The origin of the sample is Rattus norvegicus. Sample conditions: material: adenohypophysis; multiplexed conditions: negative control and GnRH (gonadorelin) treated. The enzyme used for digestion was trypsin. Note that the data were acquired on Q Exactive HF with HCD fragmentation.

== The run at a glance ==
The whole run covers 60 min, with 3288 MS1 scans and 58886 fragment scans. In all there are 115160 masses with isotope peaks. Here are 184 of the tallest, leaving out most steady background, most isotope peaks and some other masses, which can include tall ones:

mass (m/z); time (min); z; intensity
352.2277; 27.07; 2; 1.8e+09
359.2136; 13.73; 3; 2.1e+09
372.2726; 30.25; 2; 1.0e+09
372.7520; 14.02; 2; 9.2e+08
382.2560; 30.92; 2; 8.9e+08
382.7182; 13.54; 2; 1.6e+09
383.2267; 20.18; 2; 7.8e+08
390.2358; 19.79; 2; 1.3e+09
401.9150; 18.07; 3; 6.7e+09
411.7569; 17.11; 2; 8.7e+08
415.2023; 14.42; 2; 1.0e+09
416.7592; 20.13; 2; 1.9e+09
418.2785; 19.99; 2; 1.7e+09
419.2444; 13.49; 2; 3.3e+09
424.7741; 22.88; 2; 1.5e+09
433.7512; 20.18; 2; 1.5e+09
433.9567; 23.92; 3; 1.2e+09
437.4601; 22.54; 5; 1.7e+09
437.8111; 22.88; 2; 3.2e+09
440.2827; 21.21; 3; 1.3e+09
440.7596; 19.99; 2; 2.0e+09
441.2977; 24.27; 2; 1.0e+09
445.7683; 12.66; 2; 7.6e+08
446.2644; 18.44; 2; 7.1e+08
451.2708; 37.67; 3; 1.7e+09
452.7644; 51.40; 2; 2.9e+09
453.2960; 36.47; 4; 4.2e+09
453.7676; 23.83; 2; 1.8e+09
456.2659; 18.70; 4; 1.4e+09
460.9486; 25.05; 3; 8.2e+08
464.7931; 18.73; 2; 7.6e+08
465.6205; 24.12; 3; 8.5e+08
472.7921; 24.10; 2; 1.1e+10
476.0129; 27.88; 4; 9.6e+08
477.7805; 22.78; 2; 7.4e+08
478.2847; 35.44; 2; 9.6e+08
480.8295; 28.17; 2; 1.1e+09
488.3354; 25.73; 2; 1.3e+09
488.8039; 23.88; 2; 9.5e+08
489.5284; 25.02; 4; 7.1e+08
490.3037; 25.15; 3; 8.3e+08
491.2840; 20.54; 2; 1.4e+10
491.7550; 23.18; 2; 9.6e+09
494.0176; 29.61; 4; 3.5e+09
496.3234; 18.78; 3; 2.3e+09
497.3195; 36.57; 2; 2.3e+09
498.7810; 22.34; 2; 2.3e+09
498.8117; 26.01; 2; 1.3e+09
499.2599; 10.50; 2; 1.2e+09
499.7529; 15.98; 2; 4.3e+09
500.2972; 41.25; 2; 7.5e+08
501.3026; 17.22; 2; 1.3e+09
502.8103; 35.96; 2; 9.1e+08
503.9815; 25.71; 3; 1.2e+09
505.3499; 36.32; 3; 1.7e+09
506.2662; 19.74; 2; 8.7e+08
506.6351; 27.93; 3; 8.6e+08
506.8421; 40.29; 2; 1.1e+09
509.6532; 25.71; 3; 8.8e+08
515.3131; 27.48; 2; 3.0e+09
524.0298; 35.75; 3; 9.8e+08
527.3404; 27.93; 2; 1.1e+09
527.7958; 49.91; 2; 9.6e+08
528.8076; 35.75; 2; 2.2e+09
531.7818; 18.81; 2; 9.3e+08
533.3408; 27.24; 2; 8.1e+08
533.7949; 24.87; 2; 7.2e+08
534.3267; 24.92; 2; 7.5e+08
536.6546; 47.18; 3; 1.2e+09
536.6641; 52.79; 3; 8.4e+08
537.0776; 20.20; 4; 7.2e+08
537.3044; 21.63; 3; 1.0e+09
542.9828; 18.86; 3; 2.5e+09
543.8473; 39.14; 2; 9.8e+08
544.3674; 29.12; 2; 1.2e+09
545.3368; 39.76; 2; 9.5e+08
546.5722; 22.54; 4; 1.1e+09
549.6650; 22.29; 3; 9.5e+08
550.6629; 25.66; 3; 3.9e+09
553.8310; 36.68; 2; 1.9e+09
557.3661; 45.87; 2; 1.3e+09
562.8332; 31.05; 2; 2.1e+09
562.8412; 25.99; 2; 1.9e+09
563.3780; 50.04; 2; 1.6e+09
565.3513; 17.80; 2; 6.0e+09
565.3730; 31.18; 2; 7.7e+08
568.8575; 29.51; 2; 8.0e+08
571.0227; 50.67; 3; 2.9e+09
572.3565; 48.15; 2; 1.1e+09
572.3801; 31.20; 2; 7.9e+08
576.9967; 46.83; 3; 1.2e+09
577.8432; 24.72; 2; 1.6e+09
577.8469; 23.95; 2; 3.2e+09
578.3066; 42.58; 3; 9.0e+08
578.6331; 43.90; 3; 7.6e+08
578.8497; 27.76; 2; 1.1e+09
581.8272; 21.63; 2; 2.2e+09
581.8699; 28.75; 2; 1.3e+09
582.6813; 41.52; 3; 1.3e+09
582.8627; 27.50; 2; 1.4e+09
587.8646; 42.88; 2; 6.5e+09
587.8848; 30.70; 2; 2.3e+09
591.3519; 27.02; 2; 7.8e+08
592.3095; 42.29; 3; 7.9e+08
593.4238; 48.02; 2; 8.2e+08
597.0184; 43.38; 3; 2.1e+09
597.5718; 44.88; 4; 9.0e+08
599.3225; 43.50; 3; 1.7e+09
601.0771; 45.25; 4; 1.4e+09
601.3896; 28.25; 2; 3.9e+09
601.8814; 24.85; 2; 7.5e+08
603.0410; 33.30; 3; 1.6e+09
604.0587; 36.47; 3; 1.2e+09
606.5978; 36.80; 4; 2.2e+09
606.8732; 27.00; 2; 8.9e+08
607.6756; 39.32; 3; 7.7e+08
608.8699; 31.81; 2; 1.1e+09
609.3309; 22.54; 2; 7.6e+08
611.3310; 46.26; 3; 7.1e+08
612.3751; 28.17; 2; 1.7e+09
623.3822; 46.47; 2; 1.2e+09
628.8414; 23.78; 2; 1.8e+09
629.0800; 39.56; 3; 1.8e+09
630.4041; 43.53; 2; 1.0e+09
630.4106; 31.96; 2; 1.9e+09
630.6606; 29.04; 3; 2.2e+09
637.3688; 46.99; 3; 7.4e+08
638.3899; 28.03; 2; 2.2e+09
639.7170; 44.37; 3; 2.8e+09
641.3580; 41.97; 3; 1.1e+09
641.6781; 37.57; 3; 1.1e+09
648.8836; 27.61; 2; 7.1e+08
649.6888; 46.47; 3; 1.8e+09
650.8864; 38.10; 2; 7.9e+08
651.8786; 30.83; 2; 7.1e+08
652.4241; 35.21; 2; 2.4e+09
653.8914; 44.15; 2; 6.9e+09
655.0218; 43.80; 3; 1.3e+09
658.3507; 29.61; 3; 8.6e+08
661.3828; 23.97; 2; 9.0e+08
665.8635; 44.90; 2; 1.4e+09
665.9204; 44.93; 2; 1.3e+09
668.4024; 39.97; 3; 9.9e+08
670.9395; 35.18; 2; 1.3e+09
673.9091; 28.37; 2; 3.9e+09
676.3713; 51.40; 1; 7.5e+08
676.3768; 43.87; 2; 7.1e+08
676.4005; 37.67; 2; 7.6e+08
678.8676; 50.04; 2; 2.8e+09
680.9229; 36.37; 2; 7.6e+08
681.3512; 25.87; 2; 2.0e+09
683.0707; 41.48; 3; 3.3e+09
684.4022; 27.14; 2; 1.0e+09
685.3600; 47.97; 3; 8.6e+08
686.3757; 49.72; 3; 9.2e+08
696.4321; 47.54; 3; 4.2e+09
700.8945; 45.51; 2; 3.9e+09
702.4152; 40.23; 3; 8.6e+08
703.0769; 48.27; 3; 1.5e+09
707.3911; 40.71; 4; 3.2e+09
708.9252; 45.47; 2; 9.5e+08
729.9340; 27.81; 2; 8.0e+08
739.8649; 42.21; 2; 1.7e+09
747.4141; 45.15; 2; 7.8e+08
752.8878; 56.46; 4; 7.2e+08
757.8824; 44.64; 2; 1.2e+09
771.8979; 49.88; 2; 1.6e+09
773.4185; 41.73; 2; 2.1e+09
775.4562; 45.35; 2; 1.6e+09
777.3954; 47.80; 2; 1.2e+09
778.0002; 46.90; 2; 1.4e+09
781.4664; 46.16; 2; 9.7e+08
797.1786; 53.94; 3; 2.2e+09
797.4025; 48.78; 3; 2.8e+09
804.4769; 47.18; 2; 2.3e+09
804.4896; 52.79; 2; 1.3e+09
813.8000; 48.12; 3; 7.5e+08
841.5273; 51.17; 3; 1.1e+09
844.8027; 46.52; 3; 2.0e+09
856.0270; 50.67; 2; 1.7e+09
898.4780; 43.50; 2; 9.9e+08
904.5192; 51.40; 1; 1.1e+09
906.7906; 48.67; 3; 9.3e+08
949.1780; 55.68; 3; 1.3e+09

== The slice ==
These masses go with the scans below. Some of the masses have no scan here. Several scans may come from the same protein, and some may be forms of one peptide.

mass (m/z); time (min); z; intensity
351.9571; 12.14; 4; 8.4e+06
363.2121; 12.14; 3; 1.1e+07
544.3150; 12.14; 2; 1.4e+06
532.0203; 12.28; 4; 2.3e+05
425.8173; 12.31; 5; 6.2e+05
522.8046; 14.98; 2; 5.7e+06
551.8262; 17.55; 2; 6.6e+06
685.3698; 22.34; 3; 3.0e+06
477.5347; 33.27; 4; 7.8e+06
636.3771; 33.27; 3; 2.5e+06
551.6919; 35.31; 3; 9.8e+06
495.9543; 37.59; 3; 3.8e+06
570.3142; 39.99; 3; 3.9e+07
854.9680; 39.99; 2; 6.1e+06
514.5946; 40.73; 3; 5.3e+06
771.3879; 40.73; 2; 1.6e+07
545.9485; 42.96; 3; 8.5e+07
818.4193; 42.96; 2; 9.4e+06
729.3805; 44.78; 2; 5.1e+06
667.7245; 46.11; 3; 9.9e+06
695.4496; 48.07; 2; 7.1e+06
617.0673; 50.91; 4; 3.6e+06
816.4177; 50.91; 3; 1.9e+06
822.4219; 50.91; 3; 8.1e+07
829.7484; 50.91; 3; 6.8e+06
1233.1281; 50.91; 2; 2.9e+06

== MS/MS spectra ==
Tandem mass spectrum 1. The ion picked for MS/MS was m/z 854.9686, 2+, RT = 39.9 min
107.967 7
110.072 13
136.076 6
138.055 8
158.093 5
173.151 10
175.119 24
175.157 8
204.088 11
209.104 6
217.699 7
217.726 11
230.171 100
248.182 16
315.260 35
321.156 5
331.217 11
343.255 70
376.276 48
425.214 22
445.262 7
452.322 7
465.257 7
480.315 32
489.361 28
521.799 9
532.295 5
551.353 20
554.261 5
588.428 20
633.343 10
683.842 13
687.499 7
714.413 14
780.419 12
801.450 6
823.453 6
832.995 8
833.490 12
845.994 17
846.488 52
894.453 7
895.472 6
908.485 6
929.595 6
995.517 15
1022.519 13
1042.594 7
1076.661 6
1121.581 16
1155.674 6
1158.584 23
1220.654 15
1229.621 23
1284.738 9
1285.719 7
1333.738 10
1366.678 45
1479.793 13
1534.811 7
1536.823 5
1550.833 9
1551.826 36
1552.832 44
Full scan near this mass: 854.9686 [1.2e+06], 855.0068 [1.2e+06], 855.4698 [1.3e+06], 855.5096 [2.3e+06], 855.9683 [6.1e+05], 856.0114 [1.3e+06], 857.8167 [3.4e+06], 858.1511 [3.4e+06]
Candidates, best first:
* [TMT6plex]-IHAYSQLLESYR (prob. 0.99)
Protein: 26S proteasome non-ATPase regulatory subunit 6 (Psmd6, Q6PCT9)
Peak identities: y1 175.12 | y3 425.21 | y4 554.26 | y6 780.42 | y7 908.49 | y8 995.52 | y9 1158.58 | y10 1229.62 | y11 1366.68 | y11 2+ 683.84 | b1 343.26 | b2 480.32 | b3 551.35 | b4 714.41 | b5 801.45 | b6 2+ 465.26 | b7 1042.59 | b7 2+ 521.80 | b8 1155.67 | b11 1534.81 | y1-NH3 158.09 | y2-NH3 321.16 | a1 315.26 | a2 452.32 | int. HA 209.10 | H immonium 110.07 | Y immonium 136.08 | cleaved tag 230.17
Another precursor seems to contribute: [TMT6plex]-TNSTFNQVVLK[TMT6plex] (2+, m/z 855.01): y1 376.28 | b2 445.26 | y2 489.36 | b3 532.30 | y3 588.43 | b4 633.34 | y4 687.50 | b6 894.45 | y6 929.60 | b7 1022.52 | b8 1121.58 | b9 1220.65 | b10 1333.74

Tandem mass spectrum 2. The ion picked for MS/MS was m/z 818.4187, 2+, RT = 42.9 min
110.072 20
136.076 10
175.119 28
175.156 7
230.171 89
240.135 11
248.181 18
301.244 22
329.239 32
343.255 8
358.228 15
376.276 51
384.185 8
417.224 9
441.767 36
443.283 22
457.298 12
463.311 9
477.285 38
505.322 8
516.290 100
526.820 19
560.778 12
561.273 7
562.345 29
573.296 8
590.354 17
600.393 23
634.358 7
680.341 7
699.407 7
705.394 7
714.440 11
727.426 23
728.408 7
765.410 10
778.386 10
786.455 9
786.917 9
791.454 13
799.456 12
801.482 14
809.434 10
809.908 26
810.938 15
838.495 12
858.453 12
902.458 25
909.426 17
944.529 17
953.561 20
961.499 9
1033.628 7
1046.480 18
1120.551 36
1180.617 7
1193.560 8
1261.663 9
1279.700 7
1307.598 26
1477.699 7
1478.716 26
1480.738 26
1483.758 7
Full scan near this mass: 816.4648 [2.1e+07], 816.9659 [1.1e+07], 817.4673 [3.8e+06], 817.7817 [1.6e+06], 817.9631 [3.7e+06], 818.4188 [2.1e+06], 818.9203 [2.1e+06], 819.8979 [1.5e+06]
Candidates, best first:
* [TMT6plex]-VNFHMFDVGGQR (prob. 0.99)
Protein: Guanine nucleotide-binding protein G(s) subunit alpha isoforms XLas (Gnas, Q63803) (or a close relative)
Peak identities: y1 175.12 | y4 417.22 | y5 516.29 | y7 778.39 | y8 909.43 | y9 1046.48 | y10 1193.56 | y11 1307.60 | b1 329.24 | b2 443.28 | b3 590.35 | b5 858.45 | b7 1120.55 | b7 2+ 560.78 | a1 301.24 | parent-NH3 2+ 809.91 | H immonium 110.07 | cleaved tag 230.17

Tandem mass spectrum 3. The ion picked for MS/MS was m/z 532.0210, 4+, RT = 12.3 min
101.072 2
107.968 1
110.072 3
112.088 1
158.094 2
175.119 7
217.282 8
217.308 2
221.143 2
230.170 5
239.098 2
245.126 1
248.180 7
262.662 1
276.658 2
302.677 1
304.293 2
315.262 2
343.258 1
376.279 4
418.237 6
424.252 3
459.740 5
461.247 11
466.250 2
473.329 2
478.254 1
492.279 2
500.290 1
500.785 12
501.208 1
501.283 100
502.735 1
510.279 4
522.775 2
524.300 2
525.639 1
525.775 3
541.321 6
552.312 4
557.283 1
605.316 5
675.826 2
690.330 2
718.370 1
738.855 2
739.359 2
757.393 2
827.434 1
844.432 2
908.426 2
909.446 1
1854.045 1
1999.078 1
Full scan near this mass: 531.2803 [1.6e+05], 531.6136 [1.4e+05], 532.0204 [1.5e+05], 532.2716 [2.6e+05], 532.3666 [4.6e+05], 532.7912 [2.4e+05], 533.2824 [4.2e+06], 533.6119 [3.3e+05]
Candidates, best first:
* [TMT6plex]-GHQPPPEMAGHSLASSHR (prob. 0.90)
Protein: Calsyntenin-3 (Clstn3, Q8R553)
Peak identities: y1 175.12 | y5 557.28 | y7 757.39 | y13 2+ 690.33 | y14 2+ 738.86 | b2 424.25 | b3 552.31 | b3 2+ 276.66 | y1-NH3 158.09 | b7-NH3 2+ 478.25 | b11-H2O 2+ 675.83 | Q immonium 101.07 | H immonium 110.07 | R-NH3 immonium 112.09 | cleaved tag 230.17 | y14 2+ 13C 739.36

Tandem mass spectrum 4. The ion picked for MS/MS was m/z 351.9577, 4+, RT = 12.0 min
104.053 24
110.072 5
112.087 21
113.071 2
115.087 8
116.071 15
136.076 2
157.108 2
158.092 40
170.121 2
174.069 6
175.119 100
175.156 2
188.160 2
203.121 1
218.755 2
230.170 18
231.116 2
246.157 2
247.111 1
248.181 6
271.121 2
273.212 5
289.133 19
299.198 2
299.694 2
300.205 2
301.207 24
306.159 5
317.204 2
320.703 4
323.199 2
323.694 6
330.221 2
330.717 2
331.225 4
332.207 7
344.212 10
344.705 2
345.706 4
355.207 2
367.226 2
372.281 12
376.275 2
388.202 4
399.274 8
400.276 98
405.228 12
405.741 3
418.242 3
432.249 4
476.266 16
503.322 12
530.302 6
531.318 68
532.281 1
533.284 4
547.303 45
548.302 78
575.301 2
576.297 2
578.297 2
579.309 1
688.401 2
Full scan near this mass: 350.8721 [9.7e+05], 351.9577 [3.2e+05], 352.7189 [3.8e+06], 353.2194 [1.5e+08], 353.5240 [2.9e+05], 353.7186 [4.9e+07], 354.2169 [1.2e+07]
Candidates, best first: unassigned

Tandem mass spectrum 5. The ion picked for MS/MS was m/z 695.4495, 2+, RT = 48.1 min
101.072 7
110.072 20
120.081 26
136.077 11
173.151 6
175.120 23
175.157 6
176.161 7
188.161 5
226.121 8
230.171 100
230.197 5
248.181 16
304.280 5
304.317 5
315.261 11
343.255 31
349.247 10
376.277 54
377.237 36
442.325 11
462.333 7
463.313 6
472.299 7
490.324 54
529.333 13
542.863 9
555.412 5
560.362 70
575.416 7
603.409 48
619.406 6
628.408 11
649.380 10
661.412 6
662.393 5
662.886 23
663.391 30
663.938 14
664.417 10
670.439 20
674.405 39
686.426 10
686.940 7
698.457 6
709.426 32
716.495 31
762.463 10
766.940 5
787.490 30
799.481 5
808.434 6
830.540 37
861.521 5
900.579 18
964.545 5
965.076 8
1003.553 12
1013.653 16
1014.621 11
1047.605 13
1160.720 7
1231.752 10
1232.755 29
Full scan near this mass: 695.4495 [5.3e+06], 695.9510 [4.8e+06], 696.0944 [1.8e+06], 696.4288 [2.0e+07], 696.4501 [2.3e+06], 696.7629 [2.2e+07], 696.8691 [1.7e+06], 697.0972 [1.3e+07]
Candidates, best first:
* [TMT6plex]-FLILNPSK[TMT6plex] (prob. 0.99)
Protein: Serine/threonine-protein kinase MARK2 (Mark2, O08679)
Peak identities: y1 376.28 | y2 463.31 | y3 560.36 | y4 674.41 | y5 787.49 | y6 900.58 | y7 1013.65 | b1 377.24 | b2 490.32 | b3 603.41 | b4 716.50 | b5 830.54 | b7 1014.62 | a1 349.25 | a2 462.33 | a3 575.42 | parent-NH3 2+ 686.94 | F immonium 120.08 | cleaved tag 230.17

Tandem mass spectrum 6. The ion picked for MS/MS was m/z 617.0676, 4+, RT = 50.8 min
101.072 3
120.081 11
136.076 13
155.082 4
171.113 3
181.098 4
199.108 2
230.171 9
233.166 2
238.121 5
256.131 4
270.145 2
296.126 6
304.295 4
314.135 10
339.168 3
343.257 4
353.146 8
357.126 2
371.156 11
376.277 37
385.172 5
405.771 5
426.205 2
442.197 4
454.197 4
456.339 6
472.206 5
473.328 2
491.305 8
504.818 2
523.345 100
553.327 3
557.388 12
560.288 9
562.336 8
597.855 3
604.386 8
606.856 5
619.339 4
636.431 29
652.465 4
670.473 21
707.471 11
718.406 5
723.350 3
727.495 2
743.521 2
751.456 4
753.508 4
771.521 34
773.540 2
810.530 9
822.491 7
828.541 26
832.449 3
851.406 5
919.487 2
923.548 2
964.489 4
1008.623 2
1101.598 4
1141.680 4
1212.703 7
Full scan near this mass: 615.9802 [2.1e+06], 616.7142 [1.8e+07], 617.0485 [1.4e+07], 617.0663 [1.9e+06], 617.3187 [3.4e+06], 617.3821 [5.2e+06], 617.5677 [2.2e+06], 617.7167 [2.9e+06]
Candidates, best first:
* [TMT6plex]-SNEYQLIDC[Carbamidomethyl]AQYFLDK[TMT6plex] (prob. 0.99)
Protein: Guanine nucleotide-binding protein G(s) subunit alpha isoforms XLas (Gnas, Q63803)
Peak identities: y1 376.28 | y2 491.31 | y3 604.39 | y4 751.46 | b3 560.29 | b4 723.35 | b5 851.41 | b6 964.49 | Q immonium 101.07 | F immonium 120.08 | Y immonium 136.08 | cleaved tag 230.17

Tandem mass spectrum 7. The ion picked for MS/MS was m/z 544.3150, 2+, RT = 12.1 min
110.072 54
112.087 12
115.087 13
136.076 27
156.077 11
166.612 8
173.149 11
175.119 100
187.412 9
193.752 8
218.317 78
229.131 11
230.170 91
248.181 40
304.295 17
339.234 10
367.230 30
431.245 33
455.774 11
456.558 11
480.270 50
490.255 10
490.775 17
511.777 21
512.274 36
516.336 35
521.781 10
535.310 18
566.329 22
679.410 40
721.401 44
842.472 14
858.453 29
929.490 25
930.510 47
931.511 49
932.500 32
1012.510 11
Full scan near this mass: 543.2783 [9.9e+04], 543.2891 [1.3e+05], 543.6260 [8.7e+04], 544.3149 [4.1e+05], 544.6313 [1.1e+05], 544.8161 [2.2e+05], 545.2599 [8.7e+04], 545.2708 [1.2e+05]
Candidates, best first:
* [TMT6plex]-HGAALYAR (prob. 0.98)
Protein: Calsyntenin-3 (Clstn3, Q8R553)
Peak identities: y1 175.12 | y7 721.40 | b1 367.23 | b4 566.33 | b5 679.41 | b6 842.47 | y2-NH3 229.13 | a1 339.23 | parent-H2O 2+ 535.31 | H immonium 110.07 | R-NH3 immonium 112.09 | Y immonium 136.08 | cleaved tag 230.17

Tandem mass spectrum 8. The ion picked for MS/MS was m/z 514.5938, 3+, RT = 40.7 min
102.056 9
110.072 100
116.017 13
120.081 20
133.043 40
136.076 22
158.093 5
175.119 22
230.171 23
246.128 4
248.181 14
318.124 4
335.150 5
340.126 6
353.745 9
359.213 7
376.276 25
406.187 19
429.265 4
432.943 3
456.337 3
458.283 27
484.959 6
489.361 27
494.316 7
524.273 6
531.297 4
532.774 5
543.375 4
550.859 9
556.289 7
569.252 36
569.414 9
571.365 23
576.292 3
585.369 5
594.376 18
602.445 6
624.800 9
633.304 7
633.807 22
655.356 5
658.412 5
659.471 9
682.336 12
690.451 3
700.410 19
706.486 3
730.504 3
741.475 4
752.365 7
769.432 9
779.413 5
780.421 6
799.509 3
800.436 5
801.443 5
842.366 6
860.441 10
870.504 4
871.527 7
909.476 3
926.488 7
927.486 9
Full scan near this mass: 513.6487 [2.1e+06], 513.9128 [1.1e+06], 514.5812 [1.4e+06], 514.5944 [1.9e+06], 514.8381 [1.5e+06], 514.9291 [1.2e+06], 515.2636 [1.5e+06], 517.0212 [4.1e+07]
Candidates, best first:
* [TMT6plex]-EVIEC[Carbamidomethyl]LYAC[Carbamidomethyl]R (prob. 0.99)
Protein: Calsyntenin-3 (Clstn3, Q8R553)
Peak identities: y1 175.12 | y2 335.15 | y3 406.19 | y4 569.25 | y5 682.34 | y6 842.37 | b1 359.21 | b2 458.28 | b3 571.37 | b4 700.41 | b5 860.44 | y1-NH3 158.09 | y2-NH3 318.12 | a3 543.38 | E immonium 102.06 | C(cam) immonium 133.04 | Y immonium 136.08 | cleaved tag 230.17

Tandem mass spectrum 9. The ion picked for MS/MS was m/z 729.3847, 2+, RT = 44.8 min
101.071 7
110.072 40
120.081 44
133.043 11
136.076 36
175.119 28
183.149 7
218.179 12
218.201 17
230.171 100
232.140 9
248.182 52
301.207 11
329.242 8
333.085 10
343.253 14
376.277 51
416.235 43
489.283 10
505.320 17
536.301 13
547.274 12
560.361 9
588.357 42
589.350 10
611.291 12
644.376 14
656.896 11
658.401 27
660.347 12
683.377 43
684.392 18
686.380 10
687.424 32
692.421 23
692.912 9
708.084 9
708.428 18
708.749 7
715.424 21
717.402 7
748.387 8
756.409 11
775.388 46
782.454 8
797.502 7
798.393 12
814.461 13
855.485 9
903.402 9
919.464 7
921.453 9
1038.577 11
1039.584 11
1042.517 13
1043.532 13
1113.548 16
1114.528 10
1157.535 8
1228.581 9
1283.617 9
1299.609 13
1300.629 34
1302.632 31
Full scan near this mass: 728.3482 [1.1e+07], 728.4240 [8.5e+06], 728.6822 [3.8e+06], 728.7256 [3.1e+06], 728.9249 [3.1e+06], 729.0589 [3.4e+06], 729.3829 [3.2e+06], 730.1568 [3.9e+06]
Candidates, best first:
* [TMT6plex]-ADMLDFC[Carbamidomethyl]K[TMT6plex] (prob. 0.99)
Protein: FERRY endosomal RAB5 effector complex subunit 3 (Ferry3, D4A770)
Peak identities: y1 376.28 | y2 536.30 | y3 683.38 | y4 798.39 | y6 1042.52 | y7 1157.54 | b1 301.21 | b2 416.24 | b3 547.27 | b4 660.35 | b5 775.39 | F immonium 120.08 | C(cam) immonium 133.04 | cleaved tag 230.17

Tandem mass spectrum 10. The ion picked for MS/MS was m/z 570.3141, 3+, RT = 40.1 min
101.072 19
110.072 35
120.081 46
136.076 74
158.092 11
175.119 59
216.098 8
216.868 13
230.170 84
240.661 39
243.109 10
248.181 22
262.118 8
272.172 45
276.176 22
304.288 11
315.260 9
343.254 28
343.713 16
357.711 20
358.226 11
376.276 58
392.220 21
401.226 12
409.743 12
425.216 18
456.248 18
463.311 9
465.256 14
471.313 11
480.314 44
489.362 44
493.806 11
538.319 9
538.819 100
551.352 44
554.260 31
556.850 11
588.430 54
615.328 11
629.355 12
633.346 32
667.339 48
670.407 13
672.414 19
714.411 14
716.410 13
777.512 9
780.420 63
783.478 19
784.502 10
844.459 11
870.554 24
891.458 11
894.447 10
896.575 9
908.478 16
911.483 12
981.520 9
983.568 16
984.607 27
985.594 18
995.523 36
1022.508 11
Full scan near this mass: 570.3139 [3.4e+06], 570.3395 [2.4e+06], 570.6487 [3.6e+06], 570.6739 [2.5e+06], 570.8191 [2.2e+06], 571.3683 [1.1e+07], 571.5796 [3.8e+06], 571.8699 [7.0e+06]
Same neutral mass as scan 1, at another charge and at about the same time. The peaks in common include that scan's b4, b6 2+, y1, y3, y4, y6, y7 and y8.
Candidates, best first:
* [TMT6plex]-IHAYSQLLESYR (prob. 0.99)
Protein: 26S proteasome non-ATPase regulatory subunit 6 (Psmd6, Q6PCT9)
Peak identities: y1 175.12 | y3 425.22 | y4 554.26 | y5 667.34 | y6 780.42 | y7 908.48 | y8 995.52 | b1 343.25 | b2 480.31 | b2 2+ 240.66 | b3 551.35 | b3 2+ 276.18 | b4 714.41 | b4 2+ 357.71 | b5 2+ 401.23 | b6 2+ 465.26 | y1-NH3 158.09 | y7-NH3 891.46 | b5-H2O 2+ 392.22 | b6-H2O 911.48 | b6-H2O 2+ 456.25 | a1 315.26 | int. SQ 216.10 | Q immonium 101.07 | H immonium 110.07 | Y immonium 136.08 | cleaved tag 230.17

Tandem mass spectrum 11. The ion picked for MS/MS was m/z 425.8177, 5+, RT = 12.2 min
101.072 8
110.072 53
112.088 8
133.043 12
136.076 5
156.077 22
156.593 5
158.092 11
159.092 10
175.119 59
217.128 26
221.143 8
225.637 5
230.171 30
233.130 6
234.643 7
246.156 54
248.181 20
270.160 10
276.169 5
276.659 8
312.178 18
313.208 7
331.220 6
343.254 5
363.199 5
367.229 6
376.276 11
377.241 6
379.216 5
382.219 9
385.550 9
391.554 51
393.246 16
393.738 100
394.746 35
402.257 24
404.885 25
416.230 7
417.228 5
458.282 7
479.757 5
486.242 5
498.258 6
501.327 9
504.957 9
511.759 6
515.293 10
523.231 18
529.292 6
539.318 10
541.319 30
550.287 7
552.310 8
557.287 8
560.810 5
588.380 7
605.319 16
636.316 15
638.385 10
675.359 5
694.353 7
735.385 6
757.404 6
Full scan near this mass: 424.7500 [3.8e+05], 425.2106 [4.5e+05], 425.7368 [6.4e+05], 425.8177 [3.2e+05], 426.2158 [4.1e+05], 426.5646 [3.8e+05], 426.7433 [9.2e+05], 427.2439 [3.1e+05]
Same neutral mass as scan 3, at another charge and at about the same time. Recurring here: scan 3's b3, b3 2+, y1, y5 and y7.
Candidates, best first:
* [TMT6plex]-GHQPPPEMAGHSLASSHR (prob. 0.90)
Protein: Calsyntenin-3 (Clstn3, Q8R553)
Peak identities: y1 175.12 | y2 312.18 | y2 2+ 156.59 | y4 486.24 | y5 557.29 | y7 757.40 | y10 2+ 511.76 | b3 552.31 | b3 2+ 276.66 | y1-NH3 158.09 | Q immonium 101.07 | H immonium 110.07 | R-NH3 immonium 112.09 | cleaved tag 230.17
Another precursor seems to contribute: [TMT6plex]-HTAVIC[Carbamidomethyl]TSR (3+, m/z 425.23): y3 363.20 | y4 523.23 | b3 539.32 | y5 636.32 | b4 638.39 | y6 735.39

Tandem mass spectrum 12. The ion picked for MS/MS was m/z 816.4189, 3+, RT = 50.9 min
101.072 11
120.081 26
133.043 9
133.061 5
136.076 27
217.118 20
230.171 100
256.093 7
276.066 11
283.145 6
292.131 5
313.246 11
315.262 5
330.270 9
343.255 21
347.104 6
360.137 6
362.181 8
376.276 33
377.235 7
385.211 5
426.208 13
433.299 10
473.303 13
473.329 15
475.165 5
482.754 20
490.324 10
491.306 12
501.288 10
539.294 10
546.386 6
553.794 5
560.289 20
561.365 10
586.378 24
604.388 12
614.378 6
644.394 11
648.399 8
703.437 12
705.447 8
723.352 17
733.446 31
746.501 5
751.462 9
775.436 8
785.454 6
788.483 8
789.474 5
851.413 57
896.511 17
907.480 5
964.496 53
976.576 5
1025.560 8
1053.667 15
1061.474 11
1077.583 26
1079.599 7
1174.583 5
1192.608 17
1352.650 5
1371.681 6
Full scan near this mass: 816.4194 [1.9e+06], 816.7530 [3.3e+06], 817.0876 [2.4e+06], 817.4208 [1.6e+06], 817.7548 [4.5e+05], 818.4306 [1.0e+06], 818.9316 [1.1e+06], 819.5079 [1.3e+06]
Candidates, best first: none found

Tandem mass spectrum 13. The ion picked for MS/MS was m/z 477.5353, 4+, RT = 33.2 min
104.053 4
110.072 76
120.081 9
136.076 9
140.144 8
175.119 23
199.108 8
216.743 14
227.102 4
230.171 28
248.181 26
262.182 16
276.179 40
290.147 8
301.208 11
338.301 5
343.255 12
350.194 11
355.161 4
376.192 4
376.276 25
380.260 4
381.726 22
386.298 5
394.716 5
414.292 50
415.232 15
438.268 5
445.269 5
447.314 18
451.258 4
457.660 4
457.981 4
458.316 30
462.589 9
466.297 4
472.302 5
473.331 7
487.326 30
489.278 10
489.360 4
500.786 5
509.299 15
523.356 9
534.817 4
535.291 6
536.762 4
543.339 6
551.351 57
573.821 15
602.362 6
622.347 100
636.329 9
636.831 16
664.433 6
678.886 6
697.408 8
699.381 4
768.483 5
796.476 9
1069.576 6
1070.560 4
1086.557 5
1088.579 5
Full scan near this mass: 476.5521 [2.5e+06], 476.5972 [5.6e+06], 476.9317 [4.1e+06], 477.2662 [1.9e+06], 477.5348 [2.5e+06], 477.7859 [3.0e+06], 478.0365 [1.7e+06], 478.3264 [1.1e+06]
Candidates, best first:
* [TMT6plex]-AIHLPEQLK[TMT6plex]EDR (prob. 0.99)
Protein: Testis expressed gene 10 (Predicted) (Tex10, A6KJF4)
Peak identities: y1 175.12 | y2 290.15 | y5 2+ 445.27 | y6 2+ 509.30 | y7 2+ 573.82 | y8 2+ 622.35 | y8 3+ 415.23 | y9 2+ 678.89 | b1 301.21 | b2 414.29 | b3 551.35 | b3 2+ 276.18 | b4 664.43 | a2 386.30 | a3 523.36 | int. PE-CO 199.11 | int. PE 227.10 | int. PEQ 355.16 | H immonium 110.07 | cleaved tag 230.17

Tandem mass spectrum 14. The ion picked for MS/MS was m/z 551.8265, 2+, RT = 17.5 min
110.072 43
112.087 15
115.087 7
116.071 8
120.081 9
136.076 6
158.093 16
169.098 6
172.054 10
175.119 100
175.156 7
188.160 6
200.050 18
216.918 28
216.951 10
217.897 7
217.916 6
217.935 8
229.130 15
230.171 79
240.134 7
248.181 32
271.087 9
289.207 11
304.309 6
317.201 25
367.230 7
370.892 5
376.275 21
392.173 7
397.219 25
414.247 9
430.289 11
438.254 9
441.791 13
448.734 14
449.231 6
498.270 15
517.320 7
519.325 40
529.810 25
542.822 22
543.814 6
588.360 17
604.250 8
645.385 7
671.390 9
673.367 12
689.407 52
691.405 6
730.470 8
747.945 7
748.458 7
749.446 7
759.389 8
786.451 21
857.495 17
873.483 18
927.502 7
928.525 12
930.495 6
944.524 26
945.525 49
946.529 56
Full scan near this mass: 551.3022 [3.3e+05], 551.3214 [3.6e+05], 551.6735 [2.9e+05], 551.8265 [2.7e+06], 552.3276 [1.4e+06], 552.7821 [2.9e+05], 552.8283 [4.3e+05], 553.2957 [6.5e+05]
Candidates, best first:
* [TMT6plex]-SLSATPAAR (prob. 0.99)
Protein: Guanine nucleotide-binding protein G(s) subunit alpha isoforms XLas (Gnas, Q63803)
Peak identities: y1 175.12 | y4 414.25 | y7 673.37 | b1 317.20 | b2 430.29 | b3 517.32 | b4 588.36 | b5 689.41 | b6 786.45 | b7 857.50 | b8 928.53 | y1-NH3 158.09 | y2-NH3 229.13 | y4-NH3 397.22 | y5-NH3 498.27 | b5-H2O 671.39 | a1 289.21 | parent-H2O 2+ 542.82 | int. PAA 240.13 | R-NH3 immonium 112.09 | cleaved tag 230.17

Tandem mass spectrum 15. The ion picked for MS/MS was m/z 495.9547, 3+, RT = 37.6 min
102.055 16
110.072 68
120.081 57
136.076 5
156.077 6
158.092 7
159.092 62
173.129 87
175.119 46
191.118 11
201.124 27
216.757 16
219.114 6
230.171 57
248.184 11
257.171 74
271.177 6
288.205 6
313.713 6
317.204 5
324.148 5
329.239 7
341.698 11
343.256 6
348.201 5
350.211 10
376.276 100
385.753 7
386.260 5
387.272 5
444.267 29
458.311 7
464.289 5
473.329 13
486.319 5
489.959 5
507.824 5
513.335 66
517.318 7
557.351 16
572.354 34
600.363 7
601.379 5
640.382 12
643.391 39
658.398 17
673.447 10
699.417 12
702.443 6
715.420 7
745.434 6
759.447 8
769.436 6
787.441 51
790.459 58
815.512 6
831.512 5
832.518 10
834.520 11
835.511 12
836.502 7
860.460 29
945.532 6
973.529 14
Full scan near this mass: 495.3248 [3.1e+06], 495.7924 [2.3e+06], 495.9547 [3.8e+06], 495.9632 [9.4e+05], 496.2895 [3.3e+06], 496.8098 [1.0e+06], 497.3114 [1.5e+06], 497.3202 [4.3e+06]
Candidates, best first:
* [TMT6plex]-VDITEWHK[TMT6plex] (prob. 0.99)
Protein: Dihydropyrimidinase-related protein 2 (Dpysl2, P47942)
Peak identities: y1 376.28 | y2 513.34 | y2 2+ 257.17 | y3 699.42 | y3 2+ 350.21 | y6 3+ 348.20 | b1 329.24 | b2 444.27 | b3 557.35 | b4 658.40 | b5 787.44 | b6 973.53 | y3-NH3 2+ 341.70 | b4-H2O 640.38 | b5-H2O 769.44 | a5 759.45 | a6 945.53 | int. WH 324.15 | E immonium 102.06 | H immonium 110.07 | W immonium 159.09 | cleaved tag 230.17

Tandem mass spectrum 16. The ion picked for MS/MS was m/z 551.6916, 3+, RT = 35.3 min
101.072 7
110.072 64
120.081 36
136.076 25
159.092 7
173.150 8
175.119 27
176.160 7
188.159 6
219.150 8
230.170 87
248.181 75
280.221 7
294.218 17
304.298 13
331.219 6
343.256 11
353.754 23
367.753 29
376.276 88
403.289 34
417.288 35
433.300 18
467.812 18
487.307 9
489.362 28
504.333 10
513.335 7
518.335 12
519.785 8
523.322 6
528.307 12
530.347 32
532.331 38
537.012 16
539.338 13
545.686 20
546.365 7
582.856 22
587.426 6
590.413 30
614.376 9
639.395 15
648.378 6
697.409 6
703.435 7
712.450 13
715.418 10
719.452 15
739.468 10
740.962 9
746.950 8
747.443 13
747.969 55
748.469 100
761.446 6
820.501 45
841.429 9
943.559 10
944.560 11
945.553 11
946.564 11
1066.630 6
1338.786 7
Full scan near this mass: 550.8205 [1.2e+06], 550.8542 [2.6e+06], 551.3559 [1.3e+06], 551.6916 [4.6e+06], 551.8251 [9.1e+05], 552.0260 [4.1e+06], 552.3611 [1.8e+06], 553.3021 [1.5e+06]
Candidates, best first:
* [TMT6plex]-K[TMT6plex]FVTETLK[TMT6plex] (prob. 0.99)
Protein: Testis expressed gene 10 (Predicted) (Tex10, A6KJF4)
Peak identities: y1 376.28 | y2 489.36 | y3 590.41 | y4 719.45 | y5 820.50 | y7 1066.63 | b1 587.43 | b1 2+ 294.22 | b2 2+ 367.75 | b3 2+ 417.29 | b4 2+ 467.81 | b5 2+ 532.33 | b6 2+ 582.86 | b7 2+ 639.40 | b5-H2O 2+ 523.32 | parent-H2O 3+ 545.69 | F immonium 120.08 | cleaved tag 230.17

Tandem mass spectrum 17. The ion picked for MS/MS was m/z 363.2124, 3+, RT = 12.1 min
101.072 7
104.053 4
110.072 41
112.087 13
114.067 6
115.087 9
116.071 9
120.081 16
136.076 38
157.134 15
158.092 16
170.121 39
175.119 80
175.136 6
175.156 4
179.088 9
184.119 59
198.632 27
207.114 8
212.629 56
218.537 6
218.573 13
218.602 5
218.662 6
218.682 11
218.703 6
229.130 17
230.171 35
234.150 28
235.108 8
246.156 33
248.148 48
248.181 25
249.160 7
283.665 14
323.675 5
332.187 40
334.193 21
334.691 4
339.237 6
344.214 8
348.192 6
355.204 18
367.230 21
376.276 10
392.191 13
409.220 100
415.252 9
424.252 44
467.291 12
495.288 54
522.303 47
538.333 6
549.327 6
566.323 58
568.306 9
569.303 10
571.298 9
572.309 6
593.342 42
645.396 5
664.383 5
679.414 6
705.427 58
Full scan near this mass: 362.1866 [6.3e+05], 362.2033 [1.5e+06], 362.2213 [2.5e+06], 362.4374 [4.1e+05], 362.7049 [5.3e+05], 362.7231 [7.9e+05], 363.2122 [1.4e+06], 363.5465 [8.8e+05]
The same neutral mass as scan 7, in a different charge state and at about the same time. Shared peaks include that scan's b1, b4, b5 and y1.
Candidates, best first:
* [TMT6plex]-HGAALYAR (prob. 0.99)
Protein: Calsyntenin-3 (Clstn3, Q8R553)
Peak identities: y1 175.12 | y2 246.16 | y3 409.22 | y4 522.30 | y5 593.34 | y6 664.38 | b1 367.23 | b1 2+ 184.12 | b2 424.25 | b2 2+ 212.63 | b3 495.29 | b3 2+ 248.15 | b4 566.32 | b4 2+ 283.67 | b5 679.41 | y1-NH3 158.09 | y2-NH3 229.13 | y3-NH3 392.19 | a1 339.24 | a3 467.29 | a4 538.33 | int. YA-CO 207.11 | int. YA 235.11 | int. ALY 348.19 | H immonium 110.07 | R-NH3 immonium 112.09 | Y immonium 136.08 | cleaved tag 230.17

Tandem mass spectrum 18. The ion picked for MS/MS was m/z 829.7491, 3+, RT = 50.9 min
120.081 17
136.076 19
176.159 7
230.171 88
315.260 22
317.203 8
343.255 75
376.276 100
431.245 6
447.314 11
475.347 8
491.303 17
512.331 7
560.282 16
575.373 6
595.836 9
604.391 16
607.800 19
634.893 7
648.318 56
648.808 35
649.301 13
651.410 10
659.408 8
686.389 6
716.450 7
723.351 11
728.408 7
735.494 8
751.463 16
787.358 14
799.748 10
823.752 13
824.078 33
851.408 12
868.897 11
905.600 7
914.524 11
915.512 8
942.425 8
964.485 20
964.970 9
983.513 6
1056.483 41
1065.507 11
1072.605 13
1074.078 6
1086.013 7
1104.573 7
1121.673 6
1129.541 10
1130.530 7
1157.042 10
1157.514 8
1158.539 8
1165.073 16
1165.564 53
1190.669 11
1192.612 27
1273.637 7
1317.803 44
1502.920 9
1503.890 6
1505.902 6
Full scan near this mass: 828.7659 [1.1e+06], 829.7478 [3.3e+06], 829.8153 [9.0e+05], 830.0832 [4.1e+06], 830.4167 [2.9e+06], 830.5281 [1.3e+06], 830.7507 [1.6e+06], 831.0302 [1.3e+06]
Against scan 6, this peptide measures about 21.98 Da heavier. Recurring here: that scan's b3, b4, b5, b6, y1, y2, y3 and y4.
Candidates, best first:
* [TMT6plex]-SNEYQLIDC[Carbamidomethyl]AQYFLDK[TMT6plex] + a sodium ion in place of a proton (+21.982 Da) (site open) (prob. 0.90)
Protein: Guanine nucleotide-binding protein G(s) subunit alpha isoforms XLas (Gnas, Q63803)
Peak identities: y1 376.28 | y2 491.30 | y3 604.39 | y4 751.46 | y5 914.52 | y8 1273.64 | y15 2+ 1086.01 | b1 317.20 | b2 431.25 | b3 560.28 | b4 723.35 | b5 851.41 | b6 964.49 | parent-H2O 3+ 823.75 | parent-NH3 3+ 824.08 | F immonium 120.08 | Y immonium 136.08 | cleaved tag 230.17

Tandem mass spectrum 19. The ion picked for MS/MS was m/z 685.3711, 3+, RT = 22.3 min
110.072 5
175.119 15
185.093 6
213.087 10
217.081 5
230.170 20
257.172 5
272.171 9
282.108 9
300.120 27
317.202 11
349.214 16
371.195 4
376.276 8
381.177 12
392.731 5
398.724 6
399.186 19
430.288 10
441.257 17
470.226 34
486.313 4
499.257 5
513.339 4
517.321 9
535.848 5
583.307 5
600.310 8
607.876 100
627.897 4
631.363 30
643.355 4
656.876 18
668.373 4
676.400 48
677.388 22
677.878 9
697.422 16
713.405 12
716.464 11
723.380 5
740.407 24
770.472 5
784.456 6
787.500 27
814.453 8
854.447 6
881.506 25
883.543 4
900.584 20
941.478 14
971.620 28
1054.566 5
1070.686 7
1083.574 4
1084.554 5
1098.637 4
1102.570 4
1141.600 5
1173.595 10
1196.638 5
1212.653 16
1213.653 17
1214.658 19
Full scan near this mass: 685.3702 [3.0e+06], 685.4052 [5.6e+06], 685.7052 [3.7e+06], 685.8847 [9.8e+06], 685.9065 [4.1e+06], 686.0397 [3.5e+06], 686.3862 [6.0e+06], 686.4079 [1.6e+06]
Candidates, best first:
* [TMT6plex]-PSADLTNSSAPSPSHK[TMT6plex] (prob. 0.99)
Protein: Serine/threonine-protein kinase MARK2 (Mark2, O08679)
Peak identities: y1 376.28 | y2 513.34 | y2 2+ 257.17 | y4 697.42 | y4 2+ 349.21 | y5 784.46 | y5 2+ 392.73 | y6 881.51 | y6 2+ 441.26 | b5 713.41 | b6 814.45 | b9 1102.57 | b10 1173.60 | b9-H2O 1084.55 | H immonium 110.07 | cleaved tag 230.17

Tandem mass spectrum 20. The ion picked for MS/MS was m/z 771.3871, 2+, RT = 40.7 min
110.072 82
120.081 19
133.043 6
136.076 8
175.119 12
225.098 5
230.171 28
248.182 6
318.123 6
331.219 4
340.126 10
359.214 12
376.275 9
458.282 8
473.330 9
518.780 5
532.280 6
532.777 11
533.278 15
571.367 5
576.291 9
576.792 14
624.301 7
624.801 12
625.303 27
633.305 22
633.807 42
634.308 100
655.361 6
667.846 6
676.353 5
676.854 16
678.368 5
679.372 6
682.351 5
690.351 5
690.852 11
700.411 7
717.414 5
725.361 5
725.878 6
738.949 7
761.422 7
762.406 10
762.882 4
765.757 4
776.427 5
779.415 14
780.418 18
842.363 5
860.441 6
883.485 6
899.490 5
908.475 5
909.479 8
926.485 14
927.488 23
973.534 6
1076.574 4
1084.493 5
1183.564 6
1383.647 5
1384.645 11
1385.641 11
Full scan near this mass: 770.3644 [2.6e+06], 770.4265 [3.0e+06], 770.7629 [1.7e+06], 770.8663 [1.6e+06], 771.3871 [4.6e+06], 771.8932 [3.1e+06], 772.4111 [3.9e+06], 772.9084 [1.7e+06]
Same neutral mass as scan 8, in a different charge state and at about the same time. Recurring here: that scan's b1, b2, b3, b4, b5, y1 and y6.
Candidates, best first:
* [TMT6plex]-EVIEC[Carbamidomethyl]LYAC[Carbamidomethyl]R (prob. 0.90)
Protein: Calsyntenin-3 (Clstn3, Q8R553)
Peak identities: y1 175.12 | y6 842.36 | y8 1084.49 | y9 1183.56 | b1 359.21 | b2 458.28 | b3 571.37 | b4 700.41 | b5 860.44 | b6 973.53 | y2-NH3 318.12 | a1 331.22 | parent-NH3 2+ 762.88 | C(cam) immonium 133.04 | Y immonium 136.08 | cleaved tag 230.17

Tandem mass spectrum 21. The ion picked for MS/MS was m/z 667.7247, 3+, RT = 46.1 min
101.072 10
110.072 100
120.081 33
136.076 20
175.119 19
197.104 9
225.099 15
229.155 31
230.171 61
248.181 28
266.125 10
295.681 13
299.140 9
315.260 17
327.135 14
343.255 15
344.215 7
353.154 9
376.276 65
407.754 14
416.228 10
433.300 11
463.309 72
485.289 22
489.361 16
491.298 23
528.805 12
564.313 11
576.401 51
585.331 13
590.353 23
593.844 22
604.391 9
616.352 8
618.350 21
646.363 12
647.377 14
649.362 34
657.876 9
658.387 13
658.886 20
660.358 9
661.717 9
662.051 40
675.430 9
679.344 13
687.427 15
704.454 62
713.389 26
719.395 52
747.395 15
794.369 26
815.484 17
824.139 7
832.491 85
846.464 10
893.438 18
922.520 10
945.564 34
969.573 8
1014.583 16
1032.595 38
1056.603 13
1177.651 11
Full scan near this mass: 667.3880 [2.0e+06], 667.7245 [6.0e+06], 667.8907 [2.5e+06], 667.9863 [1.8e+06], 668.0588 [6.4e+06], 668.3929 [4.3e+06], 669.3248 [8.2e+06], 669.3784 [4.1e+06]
Candidates, best first:
* [TMT6plex]-NFVELISHQQLSK[TMT6plex] (prob. 0.99)
Protein: Testis expressed gene 10 (Predicted) (Tex10, A6KJF4)
Peak identities: y1 376.28 | y2 463.31 | y3 576.40 | y4 704.45 | y6 969.57 | y6 2+ 485.29 | y7 1056.60 | y7 2+ 528.81 | b1 344.22 | b3 590.35 | b4 719.40 | b6 945.56 | b7 1032.60 | b8 2+ 585.33 | b9 2+ 649.36 | b10 2+ 713.39 | y4-NH3 687.43 | y5-NH3 815.48 | y5-H2O 2+ 407.75 | b7-H2O 1014.58 | parent-H2O 3+ 661.72 | parent-NH3 3+ 662.05 | int. SH-CO 197.10 | int. SH 225.10 | int. HQ 266.13 | Q immonium 101.07 | H immonium 110.07 | F immonium 120.08 | cleaved tag 230.17

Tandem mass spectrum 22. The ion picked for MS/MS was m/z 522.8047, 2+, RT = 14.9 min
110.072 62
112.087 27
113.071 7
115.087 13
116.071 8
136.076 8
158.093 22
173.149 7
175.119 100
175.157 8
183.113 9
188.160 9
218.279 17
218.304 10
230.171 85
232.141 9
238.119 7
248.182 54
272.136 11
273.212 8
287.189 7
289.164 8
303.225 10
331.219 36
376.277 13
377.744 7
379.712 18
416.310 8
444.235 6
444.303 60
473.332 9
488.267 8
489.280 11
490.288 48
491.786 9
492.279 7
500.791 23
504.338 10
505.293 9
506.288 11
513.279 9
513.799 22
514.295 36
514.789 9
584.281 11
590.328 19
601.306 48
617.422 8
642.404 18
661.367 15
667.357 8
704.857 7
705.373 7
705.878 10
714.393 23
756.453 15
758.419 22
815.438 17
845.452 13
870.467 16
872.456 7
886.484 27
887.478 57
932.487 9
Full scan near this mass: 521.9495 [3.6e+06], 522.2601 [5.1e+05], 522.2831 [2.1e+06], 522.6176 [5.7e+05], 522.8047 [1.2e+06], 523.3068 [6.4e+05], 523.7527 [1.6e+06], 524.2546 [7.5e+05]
Candidates, best first:
* [TMT6plex]-TLPTNNR (prob. 0.90)
Protein: Testis expressed gene 10 (Predicted) (Tex10, A6KJF4)
Peak identities: y1 175.12 | y2 289.16 | y5 601.31 | y6 714.39 | b1 331.22 | b2 444.30 | b4 642.40 | b5 756.45 | y1-NH3 158.09 | y2-NH3 272.14 | y5-NH3 584.28 | a1 303.23 | a2 416.31 | parent-H2O 2+ 513.80 | parent-NH3 2+ 514.30 | R-NH3 immonium 112.09 | cleaved tag 230.17

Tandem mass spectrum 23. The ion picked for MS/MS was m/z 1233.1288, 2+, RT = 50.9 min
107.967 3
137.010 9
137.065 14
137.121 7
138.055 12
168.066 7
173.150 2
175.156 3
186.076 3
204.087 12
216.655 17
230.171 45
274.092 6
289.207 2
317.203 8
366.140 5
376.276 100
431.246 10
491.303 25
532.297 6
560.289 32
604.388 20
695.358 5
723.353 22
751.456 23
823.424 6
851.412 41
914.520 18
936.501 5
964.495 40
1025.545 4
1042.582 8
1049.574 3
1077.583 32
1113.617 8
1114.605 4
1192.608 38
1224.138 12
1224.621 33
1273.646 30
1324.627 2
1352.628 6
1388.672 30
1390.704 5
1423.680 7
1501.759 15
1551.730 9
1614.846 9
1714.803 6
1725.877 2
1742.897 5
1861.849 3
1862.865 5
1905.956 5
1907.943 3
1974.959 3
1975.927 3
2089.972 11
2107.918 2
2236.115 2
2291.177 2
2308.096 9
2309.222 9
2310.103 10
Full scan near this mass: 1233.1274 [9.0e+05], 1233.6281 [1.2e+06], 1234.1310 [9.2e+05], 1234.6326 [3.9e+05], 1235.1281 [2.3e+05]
The same neutral mass as scan 6, at another charge and at about the same time. The peaks in common include that scan's b3, b4, b5, b6, y1, y2, y3 and y4.
Candidates, best first:
* [TMT6plex]-SNEYQLIDC[Carbamidomethyl]AQYFLDK[TMT6plex] (prob. 0.99)
Protein: Guanine nucleotide-binding protein G(s) subunit alpha isoforms XLas (Gnas, Q63803)
Peak identities: y1 376.28 | y2 491.30 | y3 604.39 | y4 751.46 | y5 914.52 | y6 1042.58 | y7 1113.62 | y8 1273.65 | y9 1388.67 | y10 1501.76 | y11 1614.85 | y12 1742.90 | y13 1905.96 | b1 317.20 | b2 431.25 | b3 560.29 | b4 723.35 | b5 851.41 | b6 964.50 | b7 1077.58 | b8 1192.61 | b9 1352.63 | b10 1423.68 | b11 1551.73 | b12 1714.80 | b14 1974.96 | b15 2089.97 | y6-NH3 1025.55 | y12-NH3 1725.88 | a1 289.21 | a3 532.30 | a4 695.36 | a6 936.50 | parent-NH3 2+ 1224.62 | cleaved tag 230.17

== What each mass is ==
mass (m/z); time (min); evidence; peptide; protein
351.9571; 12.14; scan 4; no label; -
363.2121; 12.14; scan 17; [TMT6plex]-HGAALYAR; Clstn3
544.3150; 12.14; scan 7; [TMT6plex]-HGAALYAR; Clstn3
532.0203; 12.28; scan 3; [TMT6plex]-GHQPPPEMAGHSLASSHR; Clstn3
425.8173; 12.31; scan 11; [TMT6plex]-GHQPPPEMAGHSLASSHR; Clstn3
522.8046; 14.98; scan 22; [TMT6plex]-TLPTNNR; Tex10
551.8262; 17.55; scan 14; [TMT6plex]-SLSATPAAR; Gnas
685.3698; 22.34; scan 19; [TMT6plex]-PSADLTNSSAPSPSHK[TMT6plex]; Mark2
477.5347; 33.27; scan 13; [TMT6plex]-AIHLPEQLK[TMT6plex]EDR; Tex10
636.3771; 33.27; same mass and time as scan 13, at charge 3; [TMT6plex]-AIHLPEQLK[TMT6plex]EDR; Tex10
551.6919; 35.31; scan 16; [TMT6plex]-K[TMT6plex]FVTETLK[TMT6plex]; Tex10
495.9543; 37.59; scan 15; [TMT6plex]-VDITEWHK[TMT6plex]; Dpysl2
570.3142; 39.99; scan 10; [TMT6plex]-IHAYSQLLESYR; Psmd6
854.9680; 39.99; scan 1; [TMT6plex]-IHAYSQLLESYR; Psmd6
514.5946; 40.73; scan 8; [TMT6plex]-EVIEC[Carbamidomethyl]LYAC[Carbamidomethyl]R; Clstn3
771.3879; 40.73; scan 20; [TMT6plex]-EVIEC[Carbamidomethyl]LYAC[Carbamidomethyl]R; Clstn3
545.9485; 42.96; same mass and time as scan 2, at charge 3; [TMT6plex]-VNFHMFDVGGQR; Gnas (or a close relative)
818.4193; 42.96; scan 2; [TMT6plex]-VNFHMFDVGGQR; Gnas (or a close relative)
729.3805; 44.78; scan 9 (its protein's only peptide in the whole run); [TMT6plex]-ADMLDFC[Carbamidomethyl]K[TMT6plex]; Ferry3 (rests on one peptide)
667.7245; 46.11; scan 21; [TMT6plex]-NFVELISHQQLSK[TMT6plex]; Tex10
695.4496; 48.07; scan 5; [TMT6plex]-FLILNPSK[TMT6plex]; Mark2
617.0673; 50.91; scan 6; [TMT6plex]-SNEYQLIDC[Carbamidomethyl]AQYFLDK[TMT6plex]; Gnas
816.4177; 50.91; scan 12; no label; -
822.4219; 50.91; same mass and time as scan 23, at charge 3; [TMT6plex]-SNEYQLIDC[Carbamidomethyl]AQYFLDK[TMT6plex]; Gnas
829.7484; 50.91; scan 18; [TMT6plex]-SNEYQLIDC[Carbamidomethyl]AQYFLDK[TMT6plex] + a sodium ion in place of a proton (+21.982 Da) (site open); Gnas
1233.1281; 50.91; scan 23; [TMT6plex]-SNEYQLIDC[Carbamidomethyl]AQYFLDK[TMT6plex]; Gnas

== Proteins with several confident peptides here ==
- Scans 2, 6, 14, 18 and 23: 3 peptides of Guanine nucleotide-binding protein G(s) subunit alpha isoforms XLas (Gnas, Q63803). These scans cover residues 589-597, 916-931 and 967-978 of its 1144 residues. 1 of the peptides could also come from a close relative.
- Scans 3, 7, 8, 11, 17 and 20: 3 peptides of Calsyntenin-3 (Clstn3, Q8R553). These scans cover residues 542-551, 770-777 and 824-841 of its 957 residues.
- Scans 5 and 19: 2 peptides of Serine/threonine-protein kinase MARK2 (Mark2, O08679). These scans cover residues 284-291 and 379-394 of its 722 residues.
- Scans 13, 16, 21 and 22: 4 peptides of Testis expressed gene 10 (Predicted) (Tex10, A6KJF4). These scans cover residues 37-55, 185-197 and 462-469 of its 929 residues.